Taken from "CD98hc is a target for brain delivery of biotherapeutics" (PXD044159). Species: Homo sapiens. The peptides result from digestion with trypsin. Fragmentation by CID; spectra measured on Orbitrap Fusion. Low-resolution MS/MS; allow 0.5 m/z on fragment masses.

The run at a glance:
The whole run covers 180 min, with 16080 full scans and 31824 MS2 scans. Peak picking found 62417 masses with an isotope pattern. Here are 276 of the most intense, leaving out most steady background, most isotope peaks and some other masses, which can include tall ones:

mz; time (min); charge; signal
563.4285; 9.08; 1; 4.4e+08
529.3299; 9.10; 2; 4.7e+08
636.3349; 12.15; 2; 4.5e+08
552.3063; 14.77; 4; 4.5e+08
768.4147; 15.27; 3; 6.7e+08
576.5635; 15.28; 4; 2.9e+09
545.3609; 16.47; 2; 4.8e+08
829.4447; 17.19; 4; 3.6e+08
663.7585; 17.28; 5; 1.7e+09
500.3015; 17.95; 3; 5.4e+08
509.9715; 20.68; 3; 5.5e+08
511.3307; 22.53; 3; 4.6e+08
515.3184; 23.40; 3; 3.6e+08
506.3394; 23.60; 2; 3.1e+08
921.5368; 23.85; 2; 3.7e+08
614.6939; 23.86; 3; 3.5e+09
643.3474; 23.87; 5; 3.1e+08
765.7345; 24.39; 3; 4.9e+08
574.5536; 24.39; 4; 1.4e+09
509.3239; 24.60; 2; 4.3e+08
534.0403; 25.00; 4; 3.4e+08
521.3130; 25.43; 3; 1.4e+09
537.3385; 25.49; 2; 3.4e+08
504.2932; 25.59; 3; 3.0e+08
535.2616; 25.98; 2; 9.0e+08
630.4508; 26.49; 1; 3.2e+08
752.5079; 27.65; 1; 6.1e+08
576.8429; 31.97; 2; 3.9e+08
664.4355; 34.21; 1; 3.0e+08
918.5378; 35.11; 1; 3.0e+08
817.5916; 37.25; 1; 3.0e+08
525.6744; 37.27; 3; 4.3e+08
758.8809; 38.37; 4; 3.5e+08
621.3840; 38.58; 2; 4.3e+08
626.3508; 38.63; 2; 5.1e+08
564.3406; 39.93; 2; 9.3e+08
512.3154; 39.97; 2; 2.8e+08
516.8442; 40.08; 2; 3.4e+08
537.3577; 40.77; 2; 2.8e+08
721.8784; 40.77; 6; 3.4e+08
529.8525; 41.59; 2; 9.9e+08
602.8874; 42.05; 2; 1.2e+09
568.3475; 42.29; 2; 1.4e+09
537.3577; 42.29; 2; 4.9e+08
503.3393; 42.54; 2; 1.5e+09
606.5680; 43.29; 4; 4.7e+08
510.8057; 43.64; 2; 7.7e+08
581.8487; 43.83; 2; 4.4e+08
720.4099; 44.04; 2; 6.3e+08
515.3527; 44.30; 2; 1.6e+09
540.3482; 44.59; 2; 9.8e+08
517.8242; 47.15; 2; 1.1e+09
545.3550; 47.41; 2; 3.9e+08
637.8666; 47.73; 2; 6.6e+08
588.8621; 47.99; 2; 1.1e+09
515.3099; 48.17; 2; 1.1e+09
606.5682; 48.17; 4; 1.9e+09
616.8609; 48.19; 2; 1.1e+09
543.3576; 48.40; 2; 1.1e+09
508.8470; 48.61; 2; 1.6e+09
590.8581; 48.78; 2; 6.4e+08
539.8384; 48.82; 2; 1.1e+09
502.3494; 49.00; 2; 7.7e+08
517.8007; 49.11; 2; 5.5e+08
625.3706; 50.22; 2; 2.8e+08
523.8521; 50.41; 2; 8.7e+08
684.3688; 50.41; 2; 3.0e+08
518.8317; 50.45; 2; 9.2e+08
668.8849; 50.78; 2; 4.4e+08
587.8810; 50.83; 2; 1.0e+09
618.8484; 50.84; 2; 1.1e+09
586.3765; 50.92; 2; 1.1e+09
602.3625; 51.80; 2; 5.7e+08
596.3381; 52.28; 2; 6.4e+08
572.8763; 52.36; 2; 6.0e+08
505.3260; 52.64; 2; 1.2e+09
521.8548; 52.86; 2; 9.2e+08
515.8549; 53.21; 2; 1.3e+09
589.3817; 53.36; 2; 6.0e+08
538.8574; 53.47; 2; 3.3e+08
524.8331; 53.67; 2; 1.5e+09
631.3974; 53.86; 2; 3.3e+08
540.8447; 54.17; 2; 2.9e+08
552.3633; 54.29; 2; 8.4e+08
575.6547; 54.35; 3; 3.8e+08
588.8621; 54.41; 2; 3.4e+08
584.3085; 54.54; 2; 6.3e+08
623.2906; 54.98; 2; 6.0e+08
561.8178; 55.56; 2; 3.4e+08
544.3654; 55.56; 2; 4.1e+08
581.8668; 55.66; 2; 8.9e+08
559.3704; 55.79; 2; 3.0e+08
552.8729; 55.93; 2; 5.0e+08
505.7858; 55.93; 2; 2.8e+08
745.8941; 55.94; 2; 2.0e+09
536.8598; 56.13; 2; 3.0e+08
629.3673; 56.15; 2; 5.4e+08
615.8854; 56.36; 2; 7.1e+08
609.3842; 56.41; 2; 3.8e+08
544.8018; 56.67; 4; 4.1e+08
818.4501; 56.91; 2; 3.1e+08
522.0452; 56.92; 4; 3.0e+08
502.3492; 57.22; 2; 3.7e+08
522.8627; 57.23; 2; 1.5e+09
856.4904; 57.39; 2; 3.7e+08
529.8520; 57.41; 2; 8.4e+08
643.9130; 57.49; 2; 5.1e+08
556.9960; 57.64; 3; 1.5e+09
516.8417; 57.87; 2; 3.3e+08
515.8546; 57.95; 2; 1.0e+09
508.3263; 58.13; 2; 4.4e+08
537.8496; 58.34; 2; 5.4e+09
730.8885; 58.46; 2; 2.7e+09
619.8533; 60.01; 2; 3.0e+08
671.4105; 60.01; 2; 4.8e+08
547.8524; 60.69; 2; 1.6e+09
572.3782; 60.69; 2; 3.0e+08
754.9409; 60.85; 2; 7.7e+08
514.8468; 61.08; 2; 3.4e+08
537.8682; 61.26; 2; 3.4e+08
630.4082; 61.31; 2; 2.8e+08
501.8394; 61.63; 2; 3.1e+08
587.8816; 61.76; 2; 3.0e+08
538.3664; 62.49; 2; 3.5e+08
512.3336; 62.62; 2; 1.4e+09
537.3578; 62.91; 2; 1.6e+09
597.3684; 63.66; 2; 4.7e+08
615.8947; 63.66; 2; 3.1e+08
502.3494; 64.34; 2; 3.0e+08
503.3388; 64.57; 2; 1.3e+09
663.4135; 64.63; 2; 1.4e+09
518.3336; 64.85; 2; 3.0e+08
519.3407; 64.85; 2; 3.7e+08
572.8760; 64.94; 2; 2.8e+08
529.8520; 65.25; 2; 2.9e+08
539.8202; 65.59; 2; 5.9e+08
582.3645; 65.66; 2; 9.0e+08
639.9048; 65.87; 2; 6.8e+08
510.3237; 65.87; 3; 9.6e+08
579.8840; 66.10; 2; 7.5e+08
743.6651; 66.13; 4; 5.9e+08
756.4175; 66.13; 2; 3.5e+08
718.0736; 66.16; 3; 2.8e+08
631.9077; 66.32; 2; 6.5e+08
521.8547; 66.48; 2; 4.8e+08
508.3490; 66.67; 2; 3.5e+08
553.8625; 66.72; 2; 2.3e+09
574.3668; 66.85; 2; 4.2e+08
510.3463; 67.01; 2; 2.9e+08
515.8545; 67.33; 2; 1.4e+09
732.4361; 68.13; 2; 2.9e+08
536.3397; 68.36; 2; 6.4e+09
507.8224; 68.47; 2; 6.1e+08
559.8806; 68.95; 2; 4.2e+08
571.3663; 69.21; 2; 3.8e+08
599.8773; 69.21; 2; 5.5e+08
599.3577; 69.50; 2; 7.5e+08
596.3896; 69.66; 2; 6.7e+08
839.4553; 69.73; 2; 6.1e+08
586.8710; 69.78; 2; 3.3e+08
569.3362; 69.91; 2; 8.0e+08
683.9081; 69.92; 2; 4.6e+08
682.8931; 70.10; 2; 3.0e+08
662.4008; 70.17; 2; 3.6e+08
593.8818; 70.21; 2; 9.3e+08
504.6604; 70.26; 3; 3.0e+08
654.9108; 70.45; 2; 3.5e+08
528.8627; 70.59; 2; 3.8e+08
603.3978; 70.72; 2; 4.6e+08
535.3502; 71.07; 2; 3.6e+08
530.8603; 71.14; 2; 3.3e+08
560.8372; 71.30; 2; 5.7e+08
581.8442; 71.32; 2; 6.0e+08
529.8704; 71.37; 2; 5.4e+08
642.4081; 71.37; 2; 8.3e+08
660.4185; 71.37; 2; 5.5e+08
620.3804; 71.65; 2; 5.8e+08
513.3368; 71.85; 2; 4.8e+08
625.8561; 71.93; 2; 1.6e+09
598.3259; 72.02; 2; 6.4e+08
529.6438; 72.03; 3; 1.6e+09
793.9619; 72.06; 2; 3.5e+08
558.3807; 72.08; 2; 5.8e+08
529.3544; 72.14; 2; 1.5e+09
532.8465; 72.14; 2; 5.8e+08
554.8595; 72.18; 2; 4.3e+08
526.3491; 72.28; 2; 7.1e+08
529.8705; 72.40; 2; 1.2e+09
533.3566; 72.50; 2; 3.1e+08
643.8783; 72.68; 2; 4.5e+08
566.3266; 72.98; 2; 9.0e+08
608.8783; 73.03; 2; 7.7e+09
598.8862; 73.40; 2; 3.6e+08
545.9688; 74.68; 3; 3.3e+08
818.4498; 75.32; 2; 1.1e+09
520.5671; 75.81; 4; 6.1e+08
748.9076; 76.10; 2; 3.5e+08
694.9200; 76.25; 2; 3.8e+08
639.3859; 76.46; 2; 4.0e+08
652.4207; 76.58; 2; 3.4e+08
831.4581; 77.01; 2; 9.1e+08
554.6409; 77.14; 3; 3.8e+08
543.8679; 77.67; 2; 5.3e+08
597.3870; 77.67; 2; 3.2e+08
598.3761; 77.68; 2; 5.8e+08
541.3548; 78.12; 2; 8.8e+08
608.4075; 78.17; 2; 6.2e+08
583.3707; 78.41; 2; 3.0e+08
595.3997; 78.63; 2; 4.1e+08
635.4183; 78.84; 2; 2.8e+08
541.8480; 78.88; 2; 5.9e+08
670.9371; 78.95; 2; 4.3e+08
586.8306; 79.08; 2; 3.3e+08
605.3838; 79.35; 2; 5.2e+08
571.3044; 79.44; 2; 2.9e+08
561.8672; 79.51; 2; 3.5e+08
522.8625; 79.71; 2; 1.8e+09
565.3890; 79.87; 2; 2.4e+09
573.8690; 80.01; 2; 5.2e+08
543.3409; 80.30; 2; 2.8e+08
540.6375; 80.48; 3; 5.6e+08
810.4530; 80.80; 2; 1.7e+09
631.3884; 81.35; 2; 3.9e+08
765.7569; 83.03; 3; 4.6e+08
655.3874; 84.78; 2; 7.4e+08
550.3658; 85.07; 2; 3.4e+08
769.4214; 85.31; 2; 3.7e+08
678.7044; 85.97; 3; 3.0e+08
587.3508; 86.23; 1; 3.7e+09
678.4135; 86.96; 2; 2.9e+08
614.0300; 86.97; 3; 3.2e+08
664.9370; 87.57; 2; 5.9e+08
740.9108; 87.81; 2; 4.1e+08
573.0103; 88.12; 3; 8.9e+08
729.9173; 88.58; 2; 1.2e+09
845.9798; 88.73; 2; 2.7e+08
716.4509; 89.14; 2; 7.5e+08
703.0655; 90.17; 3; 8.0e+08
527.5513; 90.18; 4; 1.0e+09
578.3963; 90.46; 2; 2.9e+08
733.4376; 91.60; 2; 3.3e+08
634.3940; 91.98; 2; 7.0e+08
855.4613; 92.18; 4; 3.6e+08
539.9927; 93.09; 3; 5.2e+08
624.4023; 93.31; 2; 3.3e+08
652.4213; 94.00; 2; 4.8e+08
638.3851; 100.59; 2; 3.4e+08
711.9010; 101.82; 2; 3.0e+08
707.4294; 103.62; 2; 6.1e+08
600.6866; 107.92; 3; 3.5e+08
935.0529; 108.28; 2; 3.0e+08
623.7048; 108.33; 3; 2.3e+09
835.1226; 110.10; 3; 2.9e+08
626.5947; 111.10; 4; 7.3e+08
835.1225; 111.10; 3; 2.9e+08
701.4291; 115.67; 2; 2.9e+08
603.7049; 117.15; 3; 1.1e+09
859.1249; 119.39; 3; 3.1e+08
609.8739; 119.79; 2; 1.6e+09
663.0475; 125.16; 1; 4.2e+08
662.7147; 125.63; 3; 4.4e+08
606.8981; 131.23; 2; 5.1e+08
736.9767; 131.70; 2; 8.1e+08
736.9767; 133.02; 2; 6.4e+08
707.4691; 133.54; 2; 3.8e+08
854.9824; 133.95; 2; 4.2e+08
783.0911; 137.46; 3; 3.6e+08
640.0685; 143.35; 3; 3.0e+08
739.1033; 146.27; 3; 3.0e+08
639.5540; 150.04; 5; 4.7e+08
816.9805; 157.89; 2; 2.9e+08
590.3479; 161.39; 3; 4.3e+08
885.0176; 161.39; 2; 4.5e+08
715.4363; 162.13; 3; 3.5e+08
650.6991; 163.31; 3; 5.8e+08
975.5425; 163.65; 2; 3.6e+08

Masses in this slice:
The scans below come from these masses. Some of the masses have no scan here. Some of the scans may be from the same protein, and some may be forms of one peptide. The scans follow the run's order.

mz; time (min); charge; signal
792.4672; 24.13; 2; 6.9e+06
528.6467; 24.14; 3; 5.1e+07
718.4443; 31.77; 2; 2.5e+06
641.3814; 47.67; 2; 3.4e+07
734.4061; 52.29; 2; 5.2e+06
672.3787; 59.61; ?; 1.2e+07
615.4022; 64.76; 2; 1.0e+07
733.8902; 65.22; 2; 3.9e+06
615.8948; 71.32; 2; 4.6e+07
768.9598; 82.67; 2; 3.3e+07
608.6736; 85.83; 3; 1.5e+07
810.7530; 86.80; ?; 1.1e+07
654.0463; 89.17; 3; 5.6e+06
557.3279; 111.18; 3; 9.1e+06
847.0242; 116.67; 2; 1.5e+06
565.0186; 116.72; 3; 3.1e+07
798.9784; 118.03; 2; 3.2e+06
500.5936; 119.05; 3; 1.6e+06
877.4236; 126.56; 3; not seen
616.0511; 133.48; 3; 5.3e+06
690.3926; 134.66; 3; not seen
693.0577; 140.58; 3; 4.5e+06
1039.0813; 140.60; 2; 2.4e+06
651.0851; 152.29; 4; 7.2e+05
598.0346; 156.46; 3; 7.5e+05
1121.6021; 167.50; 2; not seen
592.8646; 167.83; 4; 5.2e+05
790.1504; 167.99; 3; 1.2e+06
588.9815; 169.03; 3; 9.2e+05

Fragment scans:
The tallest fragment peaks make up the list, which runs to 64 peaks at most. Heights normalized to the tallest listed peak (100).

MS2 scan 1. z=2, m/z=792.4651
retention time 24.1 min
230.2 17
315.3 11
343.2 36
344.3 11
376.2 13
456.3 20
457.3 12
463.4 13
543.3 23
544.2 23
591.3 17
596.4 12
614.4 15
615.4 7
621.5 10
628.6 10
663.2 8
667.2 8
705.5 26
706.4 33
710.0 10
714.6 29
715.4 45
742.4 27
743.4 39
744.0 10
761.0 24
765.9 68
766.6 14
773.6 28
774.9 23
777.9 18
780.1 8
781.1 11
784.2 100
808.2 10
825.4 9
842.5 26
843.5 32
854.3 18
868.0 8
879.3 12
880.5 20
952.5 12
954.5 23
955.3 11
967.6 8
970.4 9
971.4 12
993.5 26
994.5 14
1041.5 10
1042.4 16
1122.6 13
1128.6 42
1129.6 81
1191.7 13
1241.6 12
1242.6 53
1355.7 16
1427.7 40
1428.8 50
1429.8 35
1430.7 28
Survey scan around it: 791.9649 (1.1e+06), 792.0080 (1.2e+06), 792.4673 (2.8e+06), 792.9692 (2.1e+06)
Top candidate: [TMT6plex]-LISAQHNQSK[TMT6plex], confident, 99%
From: Spectrin alpha chain, erythrocytic 1 (SPTA1, P02549)
Assigned peaks:
ion	m/z
a1	315.3
b1	343.2
y1	376.2
b2	456.3
y2	463.4
b3	543.3
y3	591.3
b4-H2O	596.4
b4	614.4
b4 M+1	615.4
y9++	621.5
y4	705.5
b5	742.4
y5-NH3	825.4
y5	842.5
y6-H2O	952.5
y6	970.4
b7	993.5
b7 M+1	994.5
y7	1041.5
y8	1128.6
b9-NH3	1191.7
y9	1241.6

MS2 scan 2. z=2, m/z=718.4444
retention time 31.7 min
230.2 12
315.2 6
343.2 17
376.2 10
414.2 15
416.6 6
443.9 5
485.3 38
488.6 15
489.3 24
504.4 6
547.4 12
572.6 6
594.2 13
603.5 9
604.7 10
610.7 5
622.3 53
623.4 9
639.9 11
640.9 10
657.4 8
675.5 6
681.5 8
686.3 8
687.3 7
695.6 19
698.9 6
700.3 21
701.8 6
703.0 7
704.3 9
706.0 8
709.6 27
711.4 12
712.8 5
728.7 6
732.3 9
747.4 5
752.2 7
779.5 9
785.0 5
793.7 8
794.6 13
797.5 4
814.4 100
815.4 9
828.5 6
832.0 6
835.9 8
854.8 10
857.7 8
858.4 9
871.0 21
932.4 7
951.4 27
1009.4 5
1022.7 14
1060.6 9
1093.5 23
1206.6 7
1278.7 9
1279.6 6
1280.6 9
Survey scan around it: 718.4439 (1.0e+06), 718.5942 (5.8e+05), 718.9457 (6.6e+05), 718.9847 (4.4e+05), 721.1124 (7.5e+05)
Top candidate: [TMT6plex]-IAAHPNVQK[TMT6plex], confident, 99%
From: Utrophin (UTRN, P46939)
Assigned peaks:
ion	m/z
a1	315.2
b1	343.2
y1	376.2
b2	414.2
b3	485.3
y2	504.4
y8++	547.4
y3	603.5
b4	622.3
b4 M+1	623.4
y4-NH3	700.3
precursor-H2O++	709.6
y5	814.4
b7	932.4
y6	951.4
b8	1060.6
y8	1093.5

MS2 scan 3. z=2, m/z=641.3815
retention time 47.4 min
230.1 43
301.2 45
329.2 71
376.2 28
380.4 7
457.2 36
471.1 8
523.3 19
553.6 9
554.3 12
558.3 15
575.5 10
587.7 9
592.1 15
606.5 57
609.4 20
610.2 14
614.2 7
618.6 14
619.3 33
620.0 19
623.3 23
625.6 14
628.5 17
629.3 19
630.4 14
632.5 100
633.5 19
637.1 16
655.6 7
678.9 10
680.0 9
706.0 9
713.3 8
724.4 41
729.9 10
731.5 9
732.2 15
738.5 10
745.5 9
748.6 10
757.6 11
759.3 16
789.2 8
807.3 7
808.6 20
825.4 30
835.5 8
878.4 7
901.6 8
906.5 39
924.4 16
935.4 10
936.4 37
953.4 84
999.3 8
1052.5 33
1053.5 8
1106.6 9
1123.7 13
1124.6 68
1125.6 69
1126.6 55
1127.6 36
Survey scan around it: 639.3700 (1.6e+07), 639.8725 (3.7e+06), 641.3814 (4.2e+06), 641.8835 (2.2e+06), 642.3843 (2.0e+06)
Top candidate: [TMT6plex]-VQTSNFK[TMT6plex], confident, 99%
From: Utrophin (UTRN, P46939)
Assigned peaks:
ion	m/z
a1	301.2
b1	329.2
y1	376.2
b2	457.2
y2	523.3
b3	558.3
y3-H2O	619.3
precursor-H2O++	632.5
y4	724.4
b5	759.3
y5-H2O	807.3
y5	825.4
a6	878.4
b6	906.5
y6-H2O	935.4
y6	953.4

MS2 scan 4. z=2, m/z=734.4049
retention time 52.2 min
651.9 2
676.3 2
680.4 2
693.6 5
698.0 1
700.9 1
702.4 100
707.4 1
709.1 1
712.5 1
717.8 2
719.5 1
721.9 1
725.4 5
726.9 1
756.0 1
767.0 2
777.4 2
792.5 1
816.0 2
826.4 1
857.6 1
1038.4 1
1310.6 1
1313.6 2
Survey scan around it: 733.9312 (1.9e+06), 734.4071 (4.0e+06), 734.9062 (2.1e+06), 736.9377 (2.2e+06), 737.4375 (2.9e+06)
Top candidate: [TMT6plex]-TVNM[Oxidation]TWNK[TMT6plex], probable, 90%
From: Utrophin (UTRN, P46939)
Assigned peaks:
ion	m/z
precursor-H2O++	725.4

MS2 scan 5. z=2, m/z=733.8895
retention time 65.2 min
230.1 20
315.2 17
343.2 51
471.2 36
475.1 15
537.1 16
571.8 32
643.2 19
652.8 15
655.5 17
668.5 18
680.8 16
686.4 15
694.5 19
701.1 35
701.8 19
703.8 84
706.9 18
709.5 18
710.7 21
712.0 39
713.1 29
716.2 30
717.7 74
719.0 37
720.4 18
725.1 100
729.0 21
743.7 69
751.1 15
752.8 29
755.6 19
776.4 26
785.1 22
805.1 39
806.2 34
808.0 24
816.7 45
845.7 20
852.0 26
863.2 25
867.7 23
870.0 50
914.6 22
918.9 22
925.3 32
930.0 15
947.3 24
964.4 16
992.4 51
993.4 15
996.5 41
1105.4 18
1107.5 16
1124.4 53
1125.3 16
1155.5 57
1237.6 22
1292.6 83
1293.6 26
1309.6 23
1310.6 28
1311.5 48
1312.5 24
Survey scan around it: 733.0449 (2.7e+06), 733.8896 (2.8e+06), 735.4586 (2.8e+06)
Top candidate: [TMT6plex]-LQATYWYHR, confident, 99%
From: Spectrin alpha chain, erythrocytic 1 (SPTA1, P02549)
Assigned peaks:
ion	m/z
a1	315.2
b1	343.2
b2	471.2
y3	475.1
b4	643.2
precursor-H2O++	725.1
y6	925.3
b6	992.4
b6 M+1	993.4
y7	996.5
y8	1124.4
y8 M+1	1125.3
b7	1155.5
b8	1292.6
b8 M+1	1293.6

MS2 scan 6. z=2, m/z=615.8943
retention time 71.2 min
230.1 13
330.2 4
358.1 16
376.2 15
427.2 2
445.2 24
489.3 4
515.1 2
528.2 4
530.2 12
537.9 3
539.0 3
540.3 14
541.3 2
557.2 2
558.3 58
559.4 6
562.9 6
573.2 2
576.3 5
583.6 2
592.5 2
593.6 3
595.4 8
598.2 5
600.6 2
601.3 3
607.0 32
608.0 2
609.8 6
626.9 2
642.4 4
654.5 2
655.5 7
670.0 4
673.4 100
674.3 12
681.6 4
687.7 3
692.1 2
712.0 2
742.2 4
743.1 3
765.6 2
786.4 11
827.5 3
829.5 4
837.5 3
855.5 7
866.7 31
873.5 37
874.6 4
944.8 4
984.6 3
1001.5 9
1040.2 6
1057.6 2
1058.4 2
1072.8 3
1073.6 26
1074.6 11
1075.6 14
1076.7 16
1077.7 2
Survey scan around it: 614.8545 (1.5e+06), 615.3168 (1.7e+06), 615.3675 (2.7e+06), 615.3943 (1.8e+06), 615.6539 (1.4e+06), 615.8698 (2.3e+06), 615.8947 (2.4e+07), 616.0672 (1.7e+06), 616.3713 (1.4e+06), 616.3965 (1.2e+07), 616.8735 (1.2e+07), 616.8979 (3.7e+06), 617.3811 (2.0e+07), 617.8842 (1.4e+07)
Top candidate: [TMT6plex]-QSLPSLK[TMT6plex], confident, 99%
From: Utrophin (UTRN, P46939)
Assigned peaks:
ion	m/z
a1	330.2
b1	358.1
y1	376.2
b2-H2O	427.2
b2	445.2
y2	489.3
a3	530.2
b3-H2O	540.3
b3	558.3
y3	576.3
precursor-H2O++	607.0
y4	673.4
y4 M+1	674.3
y5	786.4
a6	827.5
b6-H2O	837.5
y6	873.5
y6 M+1	874.6

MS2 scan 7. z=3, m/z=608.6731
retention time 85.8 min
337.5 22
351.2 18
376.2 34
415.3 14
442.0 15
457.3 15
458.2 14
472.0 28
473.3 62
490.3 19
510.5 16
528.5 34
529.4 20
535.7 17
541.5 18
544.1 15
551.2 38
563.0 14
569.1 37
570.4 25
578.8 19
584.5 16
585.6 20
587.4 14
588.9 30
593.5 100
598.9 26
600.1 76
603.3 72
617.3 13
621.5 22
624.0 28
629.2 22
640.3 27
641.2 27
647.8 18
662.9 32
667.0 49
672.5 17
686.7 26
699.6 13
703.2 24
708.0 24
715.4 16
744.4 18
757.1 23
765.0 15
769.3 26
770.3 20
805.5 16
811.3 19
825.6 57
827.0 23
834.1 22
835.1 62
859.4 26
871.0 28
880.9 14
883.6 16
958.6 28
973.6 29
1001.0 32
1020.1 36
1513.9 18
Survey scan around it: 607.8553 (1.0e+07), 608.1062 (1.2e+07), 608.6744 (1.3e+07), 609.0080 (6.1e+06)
Top candidate: [TMT6plex]-RWEQLLEASAVHR, confident, 98%
From: Spectrin alpha chain, erythrocytic 1 (SPTA1, P02549)
Assigned peaks:
ion	m/z
b3++	351.2
b4++	415.3
y8++	442.0
b5++	472.0
b6++	528.5
y5	569.1
y6	640.3
b9-H2O++	662.9
b11++	757.1
y7	769.3
b4-H2O	811.3
b12++	825.6

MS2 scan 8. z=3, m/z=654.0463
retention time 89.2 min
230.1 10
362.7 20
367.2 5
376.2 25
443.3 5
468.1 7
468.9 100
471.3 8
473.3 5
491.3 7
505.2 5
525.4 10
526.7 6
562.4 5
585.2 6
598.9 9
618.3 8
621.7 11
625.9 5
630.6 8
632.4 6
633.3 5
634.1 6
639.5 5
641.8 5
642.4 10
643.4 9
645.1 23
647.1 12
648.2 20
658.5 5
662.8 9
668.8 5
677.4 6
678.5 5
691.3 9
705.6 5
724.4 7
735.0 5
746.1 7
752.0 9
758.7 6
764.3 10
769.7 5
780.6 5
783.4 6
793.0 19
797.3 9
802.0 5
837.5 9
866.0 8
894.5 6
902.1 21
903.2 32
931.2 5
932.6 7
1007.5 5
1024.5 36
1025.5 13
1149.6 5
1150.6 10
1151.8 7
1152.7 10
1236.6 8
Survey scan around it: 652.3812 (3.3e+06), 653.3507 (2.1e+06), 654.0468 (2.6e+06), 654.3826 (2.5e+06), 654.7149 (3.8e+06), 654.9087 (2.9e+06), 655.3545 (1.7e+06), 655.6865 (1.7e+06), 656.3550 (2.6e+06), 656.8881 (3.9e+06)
Top candidate: [TMT6plex]-HK[TMT6plex]PDLFSWDK[TMT6plex], confident, 99%
From: Utrophin (UTRN, P46939)
Assigned peaks:
ion	m/z
b2++	362.7
b1	367.2
y1	376.2
b4++	468.9
y2-H2O	473.3
y2	491.3
b5++	525.4
b6++	598.9
b7++	642.4
precursor-H2O+++	648.2
y3	677.4
b2	724.4
y4	764.3
b9++	793.0
y9++	797.3
y6	1024.5
y6 M+1	1025.5
y8	1236.6

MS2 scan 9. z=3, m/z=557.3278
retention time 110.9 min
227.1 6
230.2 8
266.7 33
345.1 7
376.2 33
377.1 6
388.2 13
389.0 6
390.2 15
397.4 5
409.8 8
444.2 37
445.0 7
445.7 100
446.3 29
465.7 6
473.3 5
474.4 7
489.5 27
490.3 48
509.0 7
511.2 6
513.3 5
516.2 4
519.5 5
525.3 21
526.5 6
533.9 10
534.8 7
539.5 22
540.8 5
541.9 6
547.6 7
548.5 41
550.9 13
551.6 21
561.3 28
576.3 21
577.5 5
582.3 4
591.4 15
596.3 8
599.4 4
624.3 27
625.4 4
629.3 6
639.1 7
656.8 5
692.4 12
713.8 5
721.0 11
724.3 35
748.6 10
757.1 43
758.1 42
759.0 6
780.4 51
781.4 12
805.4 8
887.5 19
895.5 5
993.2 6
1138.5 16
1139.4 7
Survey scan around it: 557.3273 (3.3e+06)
Top candidate: [TMT6plex]-FRIEDGFSLK[TMT6plex], confident, 99%
From: Antithrombin-III (SERPINC1, P01008)
Assigned peaks:
ion	m/z
y1	376.2
b4++	388.2
b5++	445.7
b6++	474.4
y2	489.5
b2-NH3	516.2
b7++	547.6
precursor-H2O+++	551.6
y3	576.3
y3 M+1	577.5
b8++	591.4
b3-NH3	629.3
y5	780.4
y5 M+1	781.4
y6	895.5

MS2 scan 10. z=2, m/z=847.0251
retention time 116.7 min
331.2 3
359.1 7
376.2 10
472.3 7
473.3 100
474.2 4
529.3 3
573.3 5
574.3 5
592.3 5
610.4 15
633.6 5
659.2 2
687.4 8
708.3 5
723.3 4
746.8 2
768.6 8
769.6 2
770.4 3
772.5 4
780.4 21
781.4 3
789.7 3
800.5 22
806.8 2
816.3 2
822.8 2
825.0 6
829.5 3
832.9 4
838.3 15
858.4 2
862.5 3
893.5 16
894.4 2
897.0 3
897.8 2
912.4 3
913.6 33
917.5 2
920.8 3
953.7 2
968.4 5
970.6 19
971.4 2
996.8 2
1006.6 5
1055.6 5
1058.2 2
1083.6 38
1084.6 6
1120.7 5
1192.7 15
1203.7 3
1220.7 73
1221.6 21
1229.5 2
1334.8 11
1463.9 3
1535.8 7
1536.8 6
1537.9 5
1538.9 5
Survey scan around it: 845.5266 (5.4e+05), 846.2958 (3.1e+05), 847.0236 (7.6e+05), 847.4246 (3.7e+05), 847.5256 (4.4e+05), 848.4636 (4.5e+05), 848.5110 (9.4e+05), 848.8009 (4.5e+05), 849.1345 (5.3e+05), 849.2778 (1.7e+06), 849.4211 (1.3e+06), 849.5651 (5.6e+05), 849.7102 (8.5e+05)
Top candidate: [TMT6plex]-ELTNLLGLHPK[TMT6plex], confident, 99%
From: Utrophin (UTRN, P46939)
Assigned peaks:
ion	m/z
a1	331.2
b1	359.1
y1	376.2
b2	472.3
y2	473.3
y2 M+1	474.2
b3	573.3
y3-H2O	592.3
y3	610.4
b4	687.4
y4	723.3
a5	772.5
y5	780.4
y5 M+1	781.4
b5	800.5
precursor-H2O++	838.3
y6	893.5
y6 M+1	894.4
b6	913.6
b7	970.6
b7 M+1	971.4
y7	1006.6
a8	1055.6
b8	1083.6
b8 M+1	1084.6
y8	1120.7
a9	1192.7
b9	1220.7
y10	1334.8

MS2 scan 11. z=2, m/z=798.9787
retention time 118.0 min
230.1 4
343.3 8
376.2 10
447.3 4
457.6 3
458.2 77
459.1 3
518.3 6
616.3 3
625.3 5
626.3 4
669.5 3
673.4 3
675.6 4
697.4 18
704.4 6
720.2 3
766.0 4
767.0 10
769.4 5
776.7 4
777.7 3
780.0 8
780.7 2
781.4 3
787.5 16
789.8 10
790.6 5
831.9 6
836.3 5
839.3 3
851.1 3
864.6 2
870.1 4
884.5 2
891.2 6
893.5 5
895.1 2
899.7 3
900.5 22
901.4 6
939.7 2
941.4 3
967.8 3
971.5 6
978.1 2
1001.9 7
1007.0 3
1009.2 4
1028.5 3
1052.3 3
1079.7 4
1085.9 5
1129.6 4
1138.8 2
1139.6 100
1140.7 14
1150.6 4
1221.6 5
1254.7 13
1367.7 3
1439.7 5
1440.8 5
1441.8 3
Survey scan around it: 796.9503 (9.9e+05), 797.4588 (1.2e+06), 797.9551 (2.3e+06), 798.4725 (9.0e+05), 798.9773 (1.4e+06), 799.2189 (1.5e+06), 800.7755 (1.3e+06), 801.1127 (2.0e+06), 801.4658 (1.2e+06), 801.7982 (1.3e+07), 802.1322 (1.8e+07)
Top candidate: [TMT6plex]-LDPAAPVWAAK[TMT6plex], confident, 99%
From: SH3 and multiple ankyrin repeat domains protein 3 (SHANK3, Q9BYB0)
Assigned peaks:
ion	m/z
b1	343.3
y1	376.2
y2	447.3
b2	458.2
b2 M+1	459.1
y3	518.3
b5	697.4
y4	704.4
precursor-H2O++	789.8
b7	893.5
y6	900.5
y6 M+1	901.4
y7	971.5
b8	1079.7
y9	1139.6
y9 M+1	1140.7
b9	1150.6
b10	1221.6
y10	1254.7

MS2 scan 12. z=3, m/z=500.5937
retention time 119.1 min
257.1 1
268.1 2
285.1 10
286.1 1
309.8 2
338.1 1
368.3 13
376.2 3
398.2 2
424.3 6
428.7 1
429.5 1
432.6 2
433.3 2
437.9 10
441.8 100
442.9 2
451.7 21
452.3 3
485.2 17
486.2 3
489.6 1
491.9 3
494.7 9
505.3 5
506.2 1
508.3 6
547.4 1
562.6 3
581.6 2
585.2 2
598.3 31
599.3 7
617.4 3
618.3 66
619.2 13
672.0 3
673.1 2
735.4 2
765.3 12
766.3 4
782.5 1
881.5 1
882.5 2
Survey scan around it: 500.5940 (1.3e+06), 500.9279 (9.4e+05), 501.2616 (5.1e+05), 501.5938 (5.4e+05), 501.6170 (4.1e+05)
Top candidate: [TMT6plex]-C[Carbamidomethyl]LDFHLFYR, confident, 99%
From: Spectrin alpha chain, erythrocytic 1 (SPTA1, P02549)
Assigned peaks:
ion	m/z
y5++	368.3
y6++	441.8
b5++	451.7
y3	485.2
y3 M+1	486.2
precursor-H2O+++	494.7
b6++	508.3
b7++	581.6
y4	598.3
y4 M+1	599.3
b3	618.3
b3 M+1	619.2
b4	765.3
b4 M+1	766.3

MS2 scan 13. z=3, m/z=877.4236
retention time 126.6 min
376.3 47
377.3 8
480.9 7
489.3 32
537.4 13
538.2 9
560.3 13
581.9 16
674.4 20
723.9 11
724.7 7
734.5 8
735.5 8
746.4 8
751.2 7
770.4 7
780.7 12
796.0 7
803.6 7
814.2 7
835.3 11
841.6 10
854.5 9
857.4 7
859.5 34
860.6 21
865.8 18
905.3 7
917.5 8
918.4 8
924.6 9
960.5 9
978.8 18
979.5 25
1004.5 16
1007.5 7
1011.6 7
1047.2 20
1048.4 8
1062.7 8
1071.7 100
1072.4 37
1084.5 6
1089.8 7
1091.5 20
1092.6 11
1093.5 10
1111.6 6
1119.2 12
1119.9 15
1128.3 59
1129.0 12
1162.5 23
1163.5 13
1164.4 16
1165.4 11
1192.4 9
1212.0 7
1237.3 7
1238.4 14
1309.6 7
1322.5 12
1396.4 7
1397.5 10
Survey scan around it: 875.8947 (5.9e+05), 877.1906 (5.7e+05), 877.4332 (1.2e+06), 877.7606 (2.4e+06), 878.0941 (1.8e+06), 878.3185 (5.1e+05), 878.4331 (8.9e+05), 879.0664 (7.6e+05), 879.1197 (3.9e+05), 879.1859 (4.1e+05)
Top candidate: [TMT6plex]-GMSQLITMAC[Carbamidomethyl]GSC[Carbamidomethyl]SNENALK[TMT6plex], probable, 90%
From: 4-aminobutyrate aminotransferase, mitochondrial (ABAT, P80404)
Assigned peaks:
ion	m/z
y1	376.3
y1 M+1	377.3
y2	489.3
y3	560.3
b9++	581.9
y4	674.4
b5	746.4
y12++	770.4
b14++	857.4
b6	859.5
b6 M+1	860.6
b15-H2O++	905.3
y6	917.5
b7	960.5
b16++	978.8
y7	1004.5
b18++	1071.7
b8	1091.5
b8 M+1	1092.6
b19++	1128.3
b9	1162.5
b9 M+1	1163.5
y8	1164.4
y8 M+1	1165.4
b10	1322.5

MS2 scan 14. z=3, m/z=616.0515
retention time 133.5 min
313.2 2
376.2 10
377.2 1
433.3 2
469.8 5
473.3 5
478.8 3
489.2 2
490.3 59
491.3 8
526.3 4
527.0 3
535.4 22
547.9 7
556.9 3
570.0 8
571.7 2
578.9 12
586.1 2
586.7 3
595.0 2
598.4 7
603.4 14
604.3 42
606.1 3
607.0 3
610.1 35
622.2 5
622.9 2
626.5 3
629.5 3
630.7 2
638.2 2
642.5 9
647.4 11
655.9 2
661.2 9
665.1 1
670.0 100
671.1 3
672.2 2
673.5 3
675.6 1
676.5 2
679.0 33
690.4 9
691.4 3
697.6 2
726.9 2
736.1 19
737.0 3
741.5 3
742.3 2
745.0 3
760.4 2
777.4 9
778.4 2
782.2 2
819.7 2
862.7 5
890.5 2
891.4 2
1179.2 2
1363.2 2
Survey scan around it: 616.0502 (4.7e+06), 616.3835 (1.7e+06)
Top candidate: [TMT6plex]-KGDVLTLLSSINK[TMT6plex], possible, 55%; alternatively K[TMT6plex]GDVLTLLSSINK[TMT6plex], possible, 40%
The doubt is over which residue is modified.
From: Spectrin alpha chain, erythrocytic 1 (SPTA1, P02549)
Assigned peaks (first sequence):
ion	m/z
y1	376.2
y1 M+1	377.2
b7-H2O++	469.8
y2-NH3	473.3
b7++	478.8
y2	490.3
y2 M+1	491.3
b8++	535.4
b9-H2O++	570.0
b9++	578.9
y3	603.4
precursor-H2O+++	610.1
b10++	622.9
b4	629.5
b11-H2O++	670.0
b11++	679.0
y4	690.4
y4 M+1	691.4
b12-H2O++	726.9
b12++ or y12-H2O++	736.1
y12++	745.0
y5-NH3	760.4
y5	777.4
y5 M+1	778.4
y6	890.5

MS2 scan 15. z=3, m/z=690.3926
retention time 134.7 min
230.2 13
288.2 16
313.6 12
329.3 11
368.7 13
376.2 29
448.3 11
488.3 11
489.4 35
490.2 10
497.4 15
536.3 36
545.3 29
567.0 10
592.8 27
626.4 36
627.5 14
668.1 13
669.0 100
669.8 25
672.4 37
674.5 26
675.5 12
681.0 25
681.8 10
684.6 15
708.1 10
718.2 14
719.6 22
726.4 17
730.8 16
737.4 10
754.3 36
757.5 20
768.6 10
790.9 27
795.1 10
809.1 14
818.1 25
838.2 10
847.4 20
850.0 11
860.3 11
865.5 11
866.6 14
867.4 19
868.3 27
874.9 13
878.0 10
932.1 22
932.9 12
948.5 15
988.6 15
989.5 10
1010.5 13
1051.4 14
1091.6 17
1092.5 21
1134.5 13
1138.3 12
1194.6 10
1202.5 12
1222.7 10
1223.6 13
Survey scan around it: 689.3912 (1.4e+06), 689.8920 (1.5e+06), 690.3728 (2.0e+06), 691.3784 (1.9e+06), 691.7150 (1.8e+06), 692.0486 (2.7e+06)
Top candidate: [TMT6plex]-ENNC[Carbamidomethyl]LQTLLQHLK[TMT6plex], confident, 99%
From: Adenomatous polyposis coli protein (APC, P25054)
Assigned peaks:
ion	m/z
y1	376.2
y2	489.4
y2 M+1	490.2
b7-H2O++	536.3
b7++	545.3
b8-H2O++	592.8
y3	626.4
y3 M+1	627.5
precursor-H2O+++	684.6
y4-NH3	737.4
y4	754.3
b11++	790.9
b5	860.3
y5	867.4
b8	1202.5

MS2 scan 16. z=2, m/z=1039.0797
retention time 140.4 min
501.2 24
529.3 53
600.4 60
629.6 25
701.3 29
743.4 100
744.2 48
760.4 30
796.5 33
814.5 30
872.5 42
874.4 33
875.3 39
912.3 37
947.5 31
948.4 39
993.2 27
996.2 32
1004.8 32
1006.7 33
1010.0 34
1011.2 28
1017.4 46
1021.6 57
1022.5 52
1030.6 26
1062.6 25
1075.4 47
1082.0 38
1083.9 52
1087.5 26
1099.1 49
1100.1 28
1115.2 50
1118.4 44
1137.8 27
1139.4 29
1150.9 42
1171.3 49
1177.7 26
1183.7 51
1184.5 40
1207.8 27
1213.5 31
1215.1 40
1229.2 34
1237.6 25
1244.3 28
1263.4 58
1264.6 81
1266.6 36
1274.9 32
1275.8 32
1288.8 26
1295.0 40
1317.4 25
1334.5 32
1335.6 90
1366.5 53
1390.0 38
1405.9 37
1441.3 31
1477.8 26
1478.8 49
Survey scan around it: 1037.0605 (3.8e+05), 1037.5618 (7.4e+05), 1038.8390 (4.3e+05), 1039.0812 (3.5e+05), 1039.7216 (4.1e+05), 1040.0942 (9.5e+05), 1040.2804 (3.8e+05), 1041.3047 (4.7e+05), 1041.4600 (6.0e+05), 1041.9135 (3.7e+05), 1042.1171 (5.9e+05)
Top candidate: [TMT6plex]-DGVVTIGC[Carbamidomethyl]VGFPNVGK[TMT6plex], probable, 90%
From: Guanine nucleotide-binding protein-like 1 (GNL1, P36915)
Assigned peaks:
ion	m/z
b3	501.2
b4	600.4
b5	701.3
y5	743.4
y5 M+1	744.2
b6-H2O	796.5
b6	814.5
y6-H2O	872.5
y7	947.5
y10	1263.4
b11	1334.5
y12	1477.8

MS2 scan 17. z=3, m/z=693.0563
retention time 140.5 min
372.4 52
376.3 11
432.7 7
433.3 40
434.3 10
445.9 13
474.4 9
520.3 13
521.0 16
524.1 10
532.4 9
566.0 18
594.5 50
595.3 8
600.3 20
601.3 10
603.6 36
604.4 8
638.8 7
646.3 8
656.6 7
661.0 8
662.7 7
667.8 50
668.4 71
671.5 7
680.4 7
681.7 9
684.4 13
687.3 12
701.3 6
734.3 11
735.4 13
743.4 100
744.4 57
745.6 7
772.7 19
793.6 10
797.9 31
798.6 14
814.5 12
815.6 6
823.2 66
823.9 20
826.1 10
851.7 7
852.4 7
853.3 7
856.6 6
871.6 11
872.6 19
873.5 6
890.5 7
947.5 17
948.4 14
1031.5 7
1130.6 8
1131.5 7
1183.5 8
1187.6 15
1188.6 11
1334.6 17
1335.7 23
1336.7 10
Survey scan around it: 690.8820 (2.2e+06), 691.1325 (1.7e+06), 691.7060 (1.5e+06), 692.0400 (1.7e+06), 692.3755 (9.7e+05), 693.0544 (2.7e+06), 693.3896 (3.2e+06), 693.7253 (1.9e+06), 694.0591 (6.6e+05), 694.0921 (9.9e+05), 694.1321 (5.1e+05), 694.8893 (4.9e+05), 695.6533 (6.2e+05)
The same neutral mass as scan 16, at another charge and at about the same time. Shared peaks include scan 16's b4, b5, b6, b11, y5 and y7.
Top candidate: [TMT6plex]-DGVVTIGC[Carbamidomethyl]VGFPNVGK[TMT6plex], confident, 99%
From: Guanine nucleotide-binding protein-like 1 (GNL1, P36915)
Assigned peaks:
ion	m/z
y5++	372.4
y1	376.3
y2	433.3
y2 M+1	434.3
y6++	445.9
y7++	474.4
y8++	524.1
y3	532.4
b9++	566.0
b10++	594.5
b4	600.3
b4 M+1	601.3
y9++	603.6
y4	646.3
b11++	667.8
precursor-H2O+++	687.3
b5	701.3
y5	743.4
y5 M+1	744.4
b6	814.5
b6 M+1	815.6
b14++	823.2
b15++	851.7
y6-H2O	872.6
y6	890.5
y7	947.5
b8	1031.5
b9	1130.6
b10	1187.6
b10 M+1	1188.6
b11	1334.6

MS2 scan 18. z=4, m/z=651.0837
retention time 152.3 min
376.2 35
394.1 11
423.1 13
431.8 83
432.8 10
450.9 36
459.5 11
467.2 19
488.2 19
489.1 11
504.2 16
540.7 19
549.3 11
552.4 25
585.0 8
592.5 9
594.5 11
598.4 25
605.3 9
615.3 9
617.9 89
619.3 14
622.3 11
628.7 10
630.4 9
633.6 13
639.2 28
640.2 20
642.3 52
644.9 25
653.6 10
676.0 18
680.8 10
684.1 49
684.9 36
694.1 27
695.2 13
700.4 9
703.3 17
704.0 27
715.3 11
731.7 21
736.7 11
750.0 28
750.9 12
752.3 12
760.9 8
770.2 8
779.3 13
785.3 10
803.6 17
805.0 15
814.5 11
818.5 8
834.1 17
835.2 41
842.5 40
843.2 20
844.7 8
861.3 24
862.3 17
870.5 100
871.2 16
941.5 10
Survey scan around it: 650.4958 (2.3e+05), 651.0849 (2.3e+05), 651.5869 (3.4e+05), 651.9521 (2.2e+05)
Top candidate: [TMT6plex]-AAAC[Carbamidomethyl]TTLGQMATDFAPNFQK[TMT6plex], confident, 99%
From: Ran-binding protein 6 (RANBP6, O60518)
Assigned peaks:
ion	m/z
y1	376.2
y5++	431.8
y2	504.2
b10++	617.9
y10++	684.1
b12++	704.0
y11++	750.0
b14++	835.2
y13++	842.5
b15++	870.5

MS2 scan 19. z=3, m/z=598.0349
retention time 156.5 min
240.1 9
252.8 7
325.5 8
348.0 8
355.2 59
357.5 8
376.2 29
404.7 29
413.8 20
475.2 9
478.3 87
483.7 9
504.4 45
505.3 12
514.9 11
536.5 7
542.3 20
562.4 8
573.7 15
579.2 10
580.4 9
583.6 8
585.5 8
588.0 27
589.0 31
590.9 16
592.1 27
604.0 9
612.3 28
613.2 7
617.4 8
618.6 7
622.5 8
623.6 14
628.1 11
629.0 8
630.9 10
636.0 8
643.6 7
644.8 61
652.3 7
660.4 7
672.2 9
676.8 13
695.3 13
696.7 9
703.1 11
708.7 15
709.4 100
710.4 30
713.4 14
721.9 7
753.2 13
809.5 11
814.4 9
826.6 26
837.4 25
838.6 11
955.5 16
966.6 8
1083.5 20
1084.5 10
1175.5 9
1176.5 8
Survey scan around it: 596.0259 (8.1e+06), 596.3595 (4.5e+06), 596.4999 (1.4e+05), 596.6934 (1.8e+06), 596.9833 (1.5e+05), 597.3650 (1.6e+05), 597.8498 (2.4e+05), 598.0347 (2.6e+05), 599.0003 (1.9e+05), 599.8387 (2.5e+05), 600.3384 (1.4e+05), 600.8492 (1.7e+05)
Top candidate: [TMT6plex]-ALVVTLEQPPNLLR, confident, 99%
From: Eukaryotic translation initiation factor 4 gamma 1 (EIF4G1, Q04637)
Assigned peaks:
ion	m/z
y6++	355.2
b7++	478.3
y8++	483.7
b8++	542.3
y10++ or b9++	590.9
precursor-H2O+++	592.1
y5 or b4	612.3
b5-H2O	695.3
y6	709.4
y6 M+1	710.4
b5	713.4
b12++	753.2
b13++	809.5
b6	826.6
y7	837.4
y7 M+1	838.6
b7	955.5
y8	966.6
b8	1083.5
b8 M+1	1084.5

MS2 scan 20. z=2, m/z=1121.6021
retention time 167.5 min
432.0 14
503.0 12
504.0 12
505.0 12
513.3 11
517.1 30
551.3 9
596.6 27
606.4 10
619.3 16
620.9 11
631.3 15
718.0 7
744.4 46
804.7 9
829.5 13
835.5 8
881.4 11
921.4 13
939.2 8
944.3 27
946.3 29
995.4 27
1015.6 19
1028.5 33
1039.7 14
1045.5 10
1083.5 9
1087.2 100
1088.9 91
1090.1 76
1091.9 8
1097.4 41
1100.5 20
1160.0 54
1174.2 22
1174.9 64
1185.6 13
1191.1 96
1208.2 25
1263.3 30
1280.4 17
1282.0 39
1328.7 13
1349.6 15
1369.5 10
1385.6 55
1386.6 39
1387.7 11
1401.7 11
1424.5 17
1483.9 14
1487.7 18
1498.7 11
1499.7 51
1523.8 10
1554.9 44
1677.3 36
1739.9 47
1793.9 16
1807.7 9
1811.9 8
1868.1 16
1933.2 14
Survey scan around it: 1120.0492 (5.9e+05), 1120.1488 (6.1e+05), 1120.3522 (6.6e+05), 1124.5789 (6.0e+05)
Top candidate: [TMT6plex]-MAAQIIGNMYSLTDQK[TMT6plex], confident, 99%
From: Stalled ribosome sensor GCN1 (GCN1, Q92616)
Assigned peaks:
ion	m/z
y3	619.3
b4	631.3
b5	744.4
a6	829.5
b8	1028.5
y7	1083.5
y9	1328.7
y10	1385.6
y10 M+1	1386.6
y11	1498.7
y13	1739.9
y14-NH3	1793.9

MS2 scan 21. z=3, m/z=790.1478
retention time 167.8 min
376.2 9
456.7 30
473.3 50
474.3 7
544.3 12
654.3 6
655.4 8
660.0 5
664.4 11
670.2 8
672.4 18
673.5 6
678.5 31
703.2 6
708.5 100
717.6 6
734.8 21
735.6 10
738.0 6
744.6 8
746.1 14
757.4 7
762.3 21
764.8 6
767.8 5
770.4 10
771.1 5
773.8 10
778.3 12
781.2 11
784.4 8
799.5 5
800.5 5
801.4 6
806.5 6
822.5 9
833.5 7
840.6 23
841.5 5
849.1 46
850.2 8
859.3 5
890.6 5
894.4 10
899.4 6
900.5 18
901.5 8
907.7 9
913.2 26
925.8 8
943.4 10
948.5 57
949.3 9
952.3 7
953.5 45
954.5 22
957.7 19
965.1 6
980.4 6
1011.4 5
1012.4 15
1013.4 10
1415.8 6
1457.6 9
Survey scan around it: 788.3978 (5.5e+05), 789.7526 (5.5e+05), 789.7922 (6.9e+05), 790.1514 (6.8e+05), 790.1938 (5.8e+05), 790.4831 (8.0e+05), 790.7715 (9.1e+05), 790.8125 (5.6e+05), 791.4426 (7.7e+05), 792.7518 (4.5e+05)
Top candidate: [TMT6plex]-IVEVLGIPPAHILDQAPK[TMT6plex], confident, 99%
From: Dual specificity tyrosine-phosphorylation-regulated kinase 1A (DYRK1A, Q13627)
Assigned peaks:
ion	m/z
y1	376.2
y2	473.3
y2 M+1	474.3
y3	544.3
y4-H2O	654.3
y4-NH3	655.4
y10++	660.0
y4	672.4
y4 M+1	673.5
b11++	678.5
y11++	708.5
b12++	734.8
y5-NH3	770.4
b6-H2O	822.5
b6	840.6
b6 M+1	841.5
b14++	849.1
y15-H2O++	890.6
y15++	899.4
y6	900.5
y6 M+1	901.5
b15++	913.2
b16++	948.5
b7	953.5
b7 M+1	954.5
y11	1415.8

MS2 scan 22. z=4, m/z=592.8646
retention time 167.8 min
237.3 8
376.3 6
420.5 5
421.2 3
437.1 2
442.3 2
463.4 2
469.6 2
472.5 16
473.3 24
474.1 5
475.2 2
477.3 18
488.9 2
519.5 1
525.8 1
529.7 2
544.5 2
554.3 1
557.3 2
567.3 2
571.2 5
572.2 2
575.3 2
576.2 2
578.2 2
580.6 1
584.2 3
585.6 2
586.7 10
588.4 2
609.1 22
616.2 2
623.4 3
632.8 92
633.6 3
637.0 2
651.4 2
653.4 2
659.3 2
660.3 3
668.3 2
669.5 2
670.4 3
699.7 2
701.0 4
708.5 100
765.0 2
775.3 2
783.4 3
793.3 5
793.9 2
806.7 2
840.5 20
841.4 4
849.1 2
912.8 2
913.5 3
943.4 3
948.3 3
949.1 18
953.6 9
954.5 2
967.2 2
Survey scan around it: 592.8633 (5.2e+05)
The same neutral mass as scan 21, in a different charge state and at about the same time. Recurring here: that scan's b6, b7, b14++, y1, y2, y3 and y11++.
Top candidate: [TMT6plex]-IVEVLGIPPAHILDQAPK[TMT6plex], confident, 99%
From: Dual specificity tyrosine-phosphorylation-regulated kinase 1A (DYRK1A, Q13627)
Assigned peaks:
ion	m/z
y2++	237.3
y1	376.3
b2	442.3
y2	473.3
y2 M+1	474.1
b7++	477.3
y3	544.5
b3	571.2
b3 M+1	572.2
b4	670.4
y11++	708.5
b5	783.4
b6	840.5
b6 M+1	841.4
b14++	849.1
b7	953.6
b7 M+1	954.5

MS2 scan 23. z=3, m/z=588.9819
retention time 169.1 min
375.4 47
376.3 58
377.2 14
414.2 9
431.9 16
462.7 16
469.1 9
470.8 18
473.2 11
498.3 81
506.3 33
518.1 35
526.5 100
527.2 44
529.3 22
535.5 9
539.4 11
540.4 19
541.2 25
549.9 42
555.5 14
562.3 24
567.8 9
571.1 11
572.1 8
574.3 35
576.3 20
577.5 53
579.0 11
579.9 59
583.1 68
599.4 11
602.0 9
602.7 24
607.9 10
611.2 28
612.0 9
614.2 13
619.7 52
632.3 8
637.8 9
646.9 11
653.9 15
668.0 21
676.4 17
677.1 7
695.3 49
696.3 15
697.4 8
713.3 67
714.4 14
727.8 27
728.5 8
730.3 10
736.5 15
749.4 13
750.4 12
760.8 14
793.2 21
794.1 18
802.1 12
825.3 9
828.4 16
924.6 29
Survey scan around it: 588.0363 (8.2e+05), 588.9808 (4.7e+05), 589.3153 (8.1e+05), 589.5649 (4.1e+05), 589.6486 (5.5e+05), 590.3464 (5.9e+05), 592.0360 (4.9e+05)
Top candidate: LNWLSVDFNNWK[TMT6plex], confident, 99%
From: Prostaglandin E synthase 3 (PTGES3, Q15185)
Assigned peaks:
ion	m/z
y1	376.3
y1 M+1	377.2
b3	414.2
y6++	526.5
y2	562.3
y7++	576.3
precursor-H2O+++	583.1
b5	614.2
y8++	619.7
y3 or y9++	676.4
b11++	695.3
b6	713.3
b6 M+1	714.4
b7	828.4

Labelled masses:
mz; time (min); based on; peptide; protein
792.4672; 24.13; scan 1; [TMT6plex]-LISAQHNQSK[TMT6plex]; SPTA1
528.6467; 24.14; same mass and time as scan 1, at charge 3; [TMT6plex]-LISAQHNQSK[TMT6plex]; SPTA1
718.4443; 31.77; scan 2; [TMT6plex]-IAAHPNVQK[TMT6plex]; UTRN
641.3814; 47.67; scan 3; [TMT6plex]-VQTSNFK[TMT6plex]; UTRN
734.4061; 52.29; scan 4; [TMT6plex]-TVNM[Oxidation]TWNK[TMT6plex]; UTRN
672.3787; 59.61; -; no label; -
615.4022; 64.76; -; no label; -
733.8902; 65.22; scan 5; [TMT6plex]-LQATYWYHR; SPTA1
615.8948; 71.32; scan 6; [TMT6plex]-QSLPSLK[TMT6plex]; UTRN
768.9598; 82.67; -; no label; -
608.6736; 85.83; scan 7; [TMT6plex]-RWEQLLEASAVHR; SPTA1
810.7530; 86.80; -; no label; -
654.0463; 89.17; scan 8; [TMT6plex]-HK[TMT6plex]PDLFSWDK[TMT6plex]; UTRN
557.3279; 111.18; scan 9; [TMT6plex]-FRIEDGFSLK[TMT6plex]; SERPINC1
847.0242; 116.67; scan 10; [TMT6plex]-ELTNLLGLHPK[TMT6plex]; UTRN
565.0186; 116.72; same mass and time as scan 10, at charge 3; [TMT6plex]-ELTNLLGLHPK[TMT6plex]; UTRN
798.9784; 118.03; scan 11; [TMT6plex]-LDPAAPVWAAK[TMT6plex]; SHANK3
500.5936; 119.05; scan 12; [TMT6plex]-C[Carbamidomethyl]LDFHLFYR; SPTA1
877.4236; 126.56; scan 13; [TMT6plex]-GMSQLITMAC[Carbamidomethyl]GSC[Carbamidomethyl]SNENALK[TMT6plex]; ABAT
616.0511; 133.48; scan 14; [TMT6plex]-KGDVLTLLSSINK[TMT6plex] (site uncertain); SPTA1
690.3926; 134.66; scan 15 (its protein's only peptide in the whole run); [TMT6plex]-ENNC[Carbamidomethyl]LQTLLQHLK[TMT6plex]; APC (rests on one peptide)
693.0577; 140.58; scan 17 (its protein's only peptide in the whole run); [TMT6plex]-DGVVTIGC[Carbamidomethyl]VGFPNVGK[TMT6plex]; GNL1 (rests on one peptide)
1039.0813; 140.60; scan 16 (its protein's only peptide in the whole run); [TMT6plex]-DGVVTIGC[Carbamidomethyl]VGFPNVGK[TMT6plex]; GNL1 (rests on one peptide)
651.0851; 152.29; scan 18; [TMT6plex]-AAAC[Carbamidomethyl]TTLGQMATDFAPNFQK[TMT6plex]; RANBP6
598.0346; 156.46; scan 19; [TMT6plex]-ALVVTLEQPPNLLR; EIF4G1
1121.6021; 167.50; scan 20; [TMT6plex]-MAAQIIGNMYSLTDQK[TMT6plex]; GCN1
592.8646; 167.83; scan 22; [TMT6plex]-IVEVLGIPPAHILDQAPK[TMT6plex]; DYRK1A
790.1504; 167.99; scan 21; [TMT6plex]-IVEVLGIPPAHILDQAPK[TMT6plex]; DYRK1A
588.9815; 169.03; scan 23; LNWLSVDFNNWK[TMT6plex]; PTGES3

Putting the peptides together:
- Scans 1, 5, 7, 12 and 14: 5 peptides of Spectrin alpha chain, erythrocytic 1 (SPTA1, P02549). These scans cover residues 366-374, 475-483, 1000-1012, 1995-2004 and 2016-2028 of its 2419 residues.
- Scans 2, 3, 4, 6, 8 and 10: 6 peptides of Utrophin (UTRN, P46939). These scans cover residues 192-201, 555-561, 832-838, 844-854, 2166-2173 and 2197-2205 of its 3433 residues.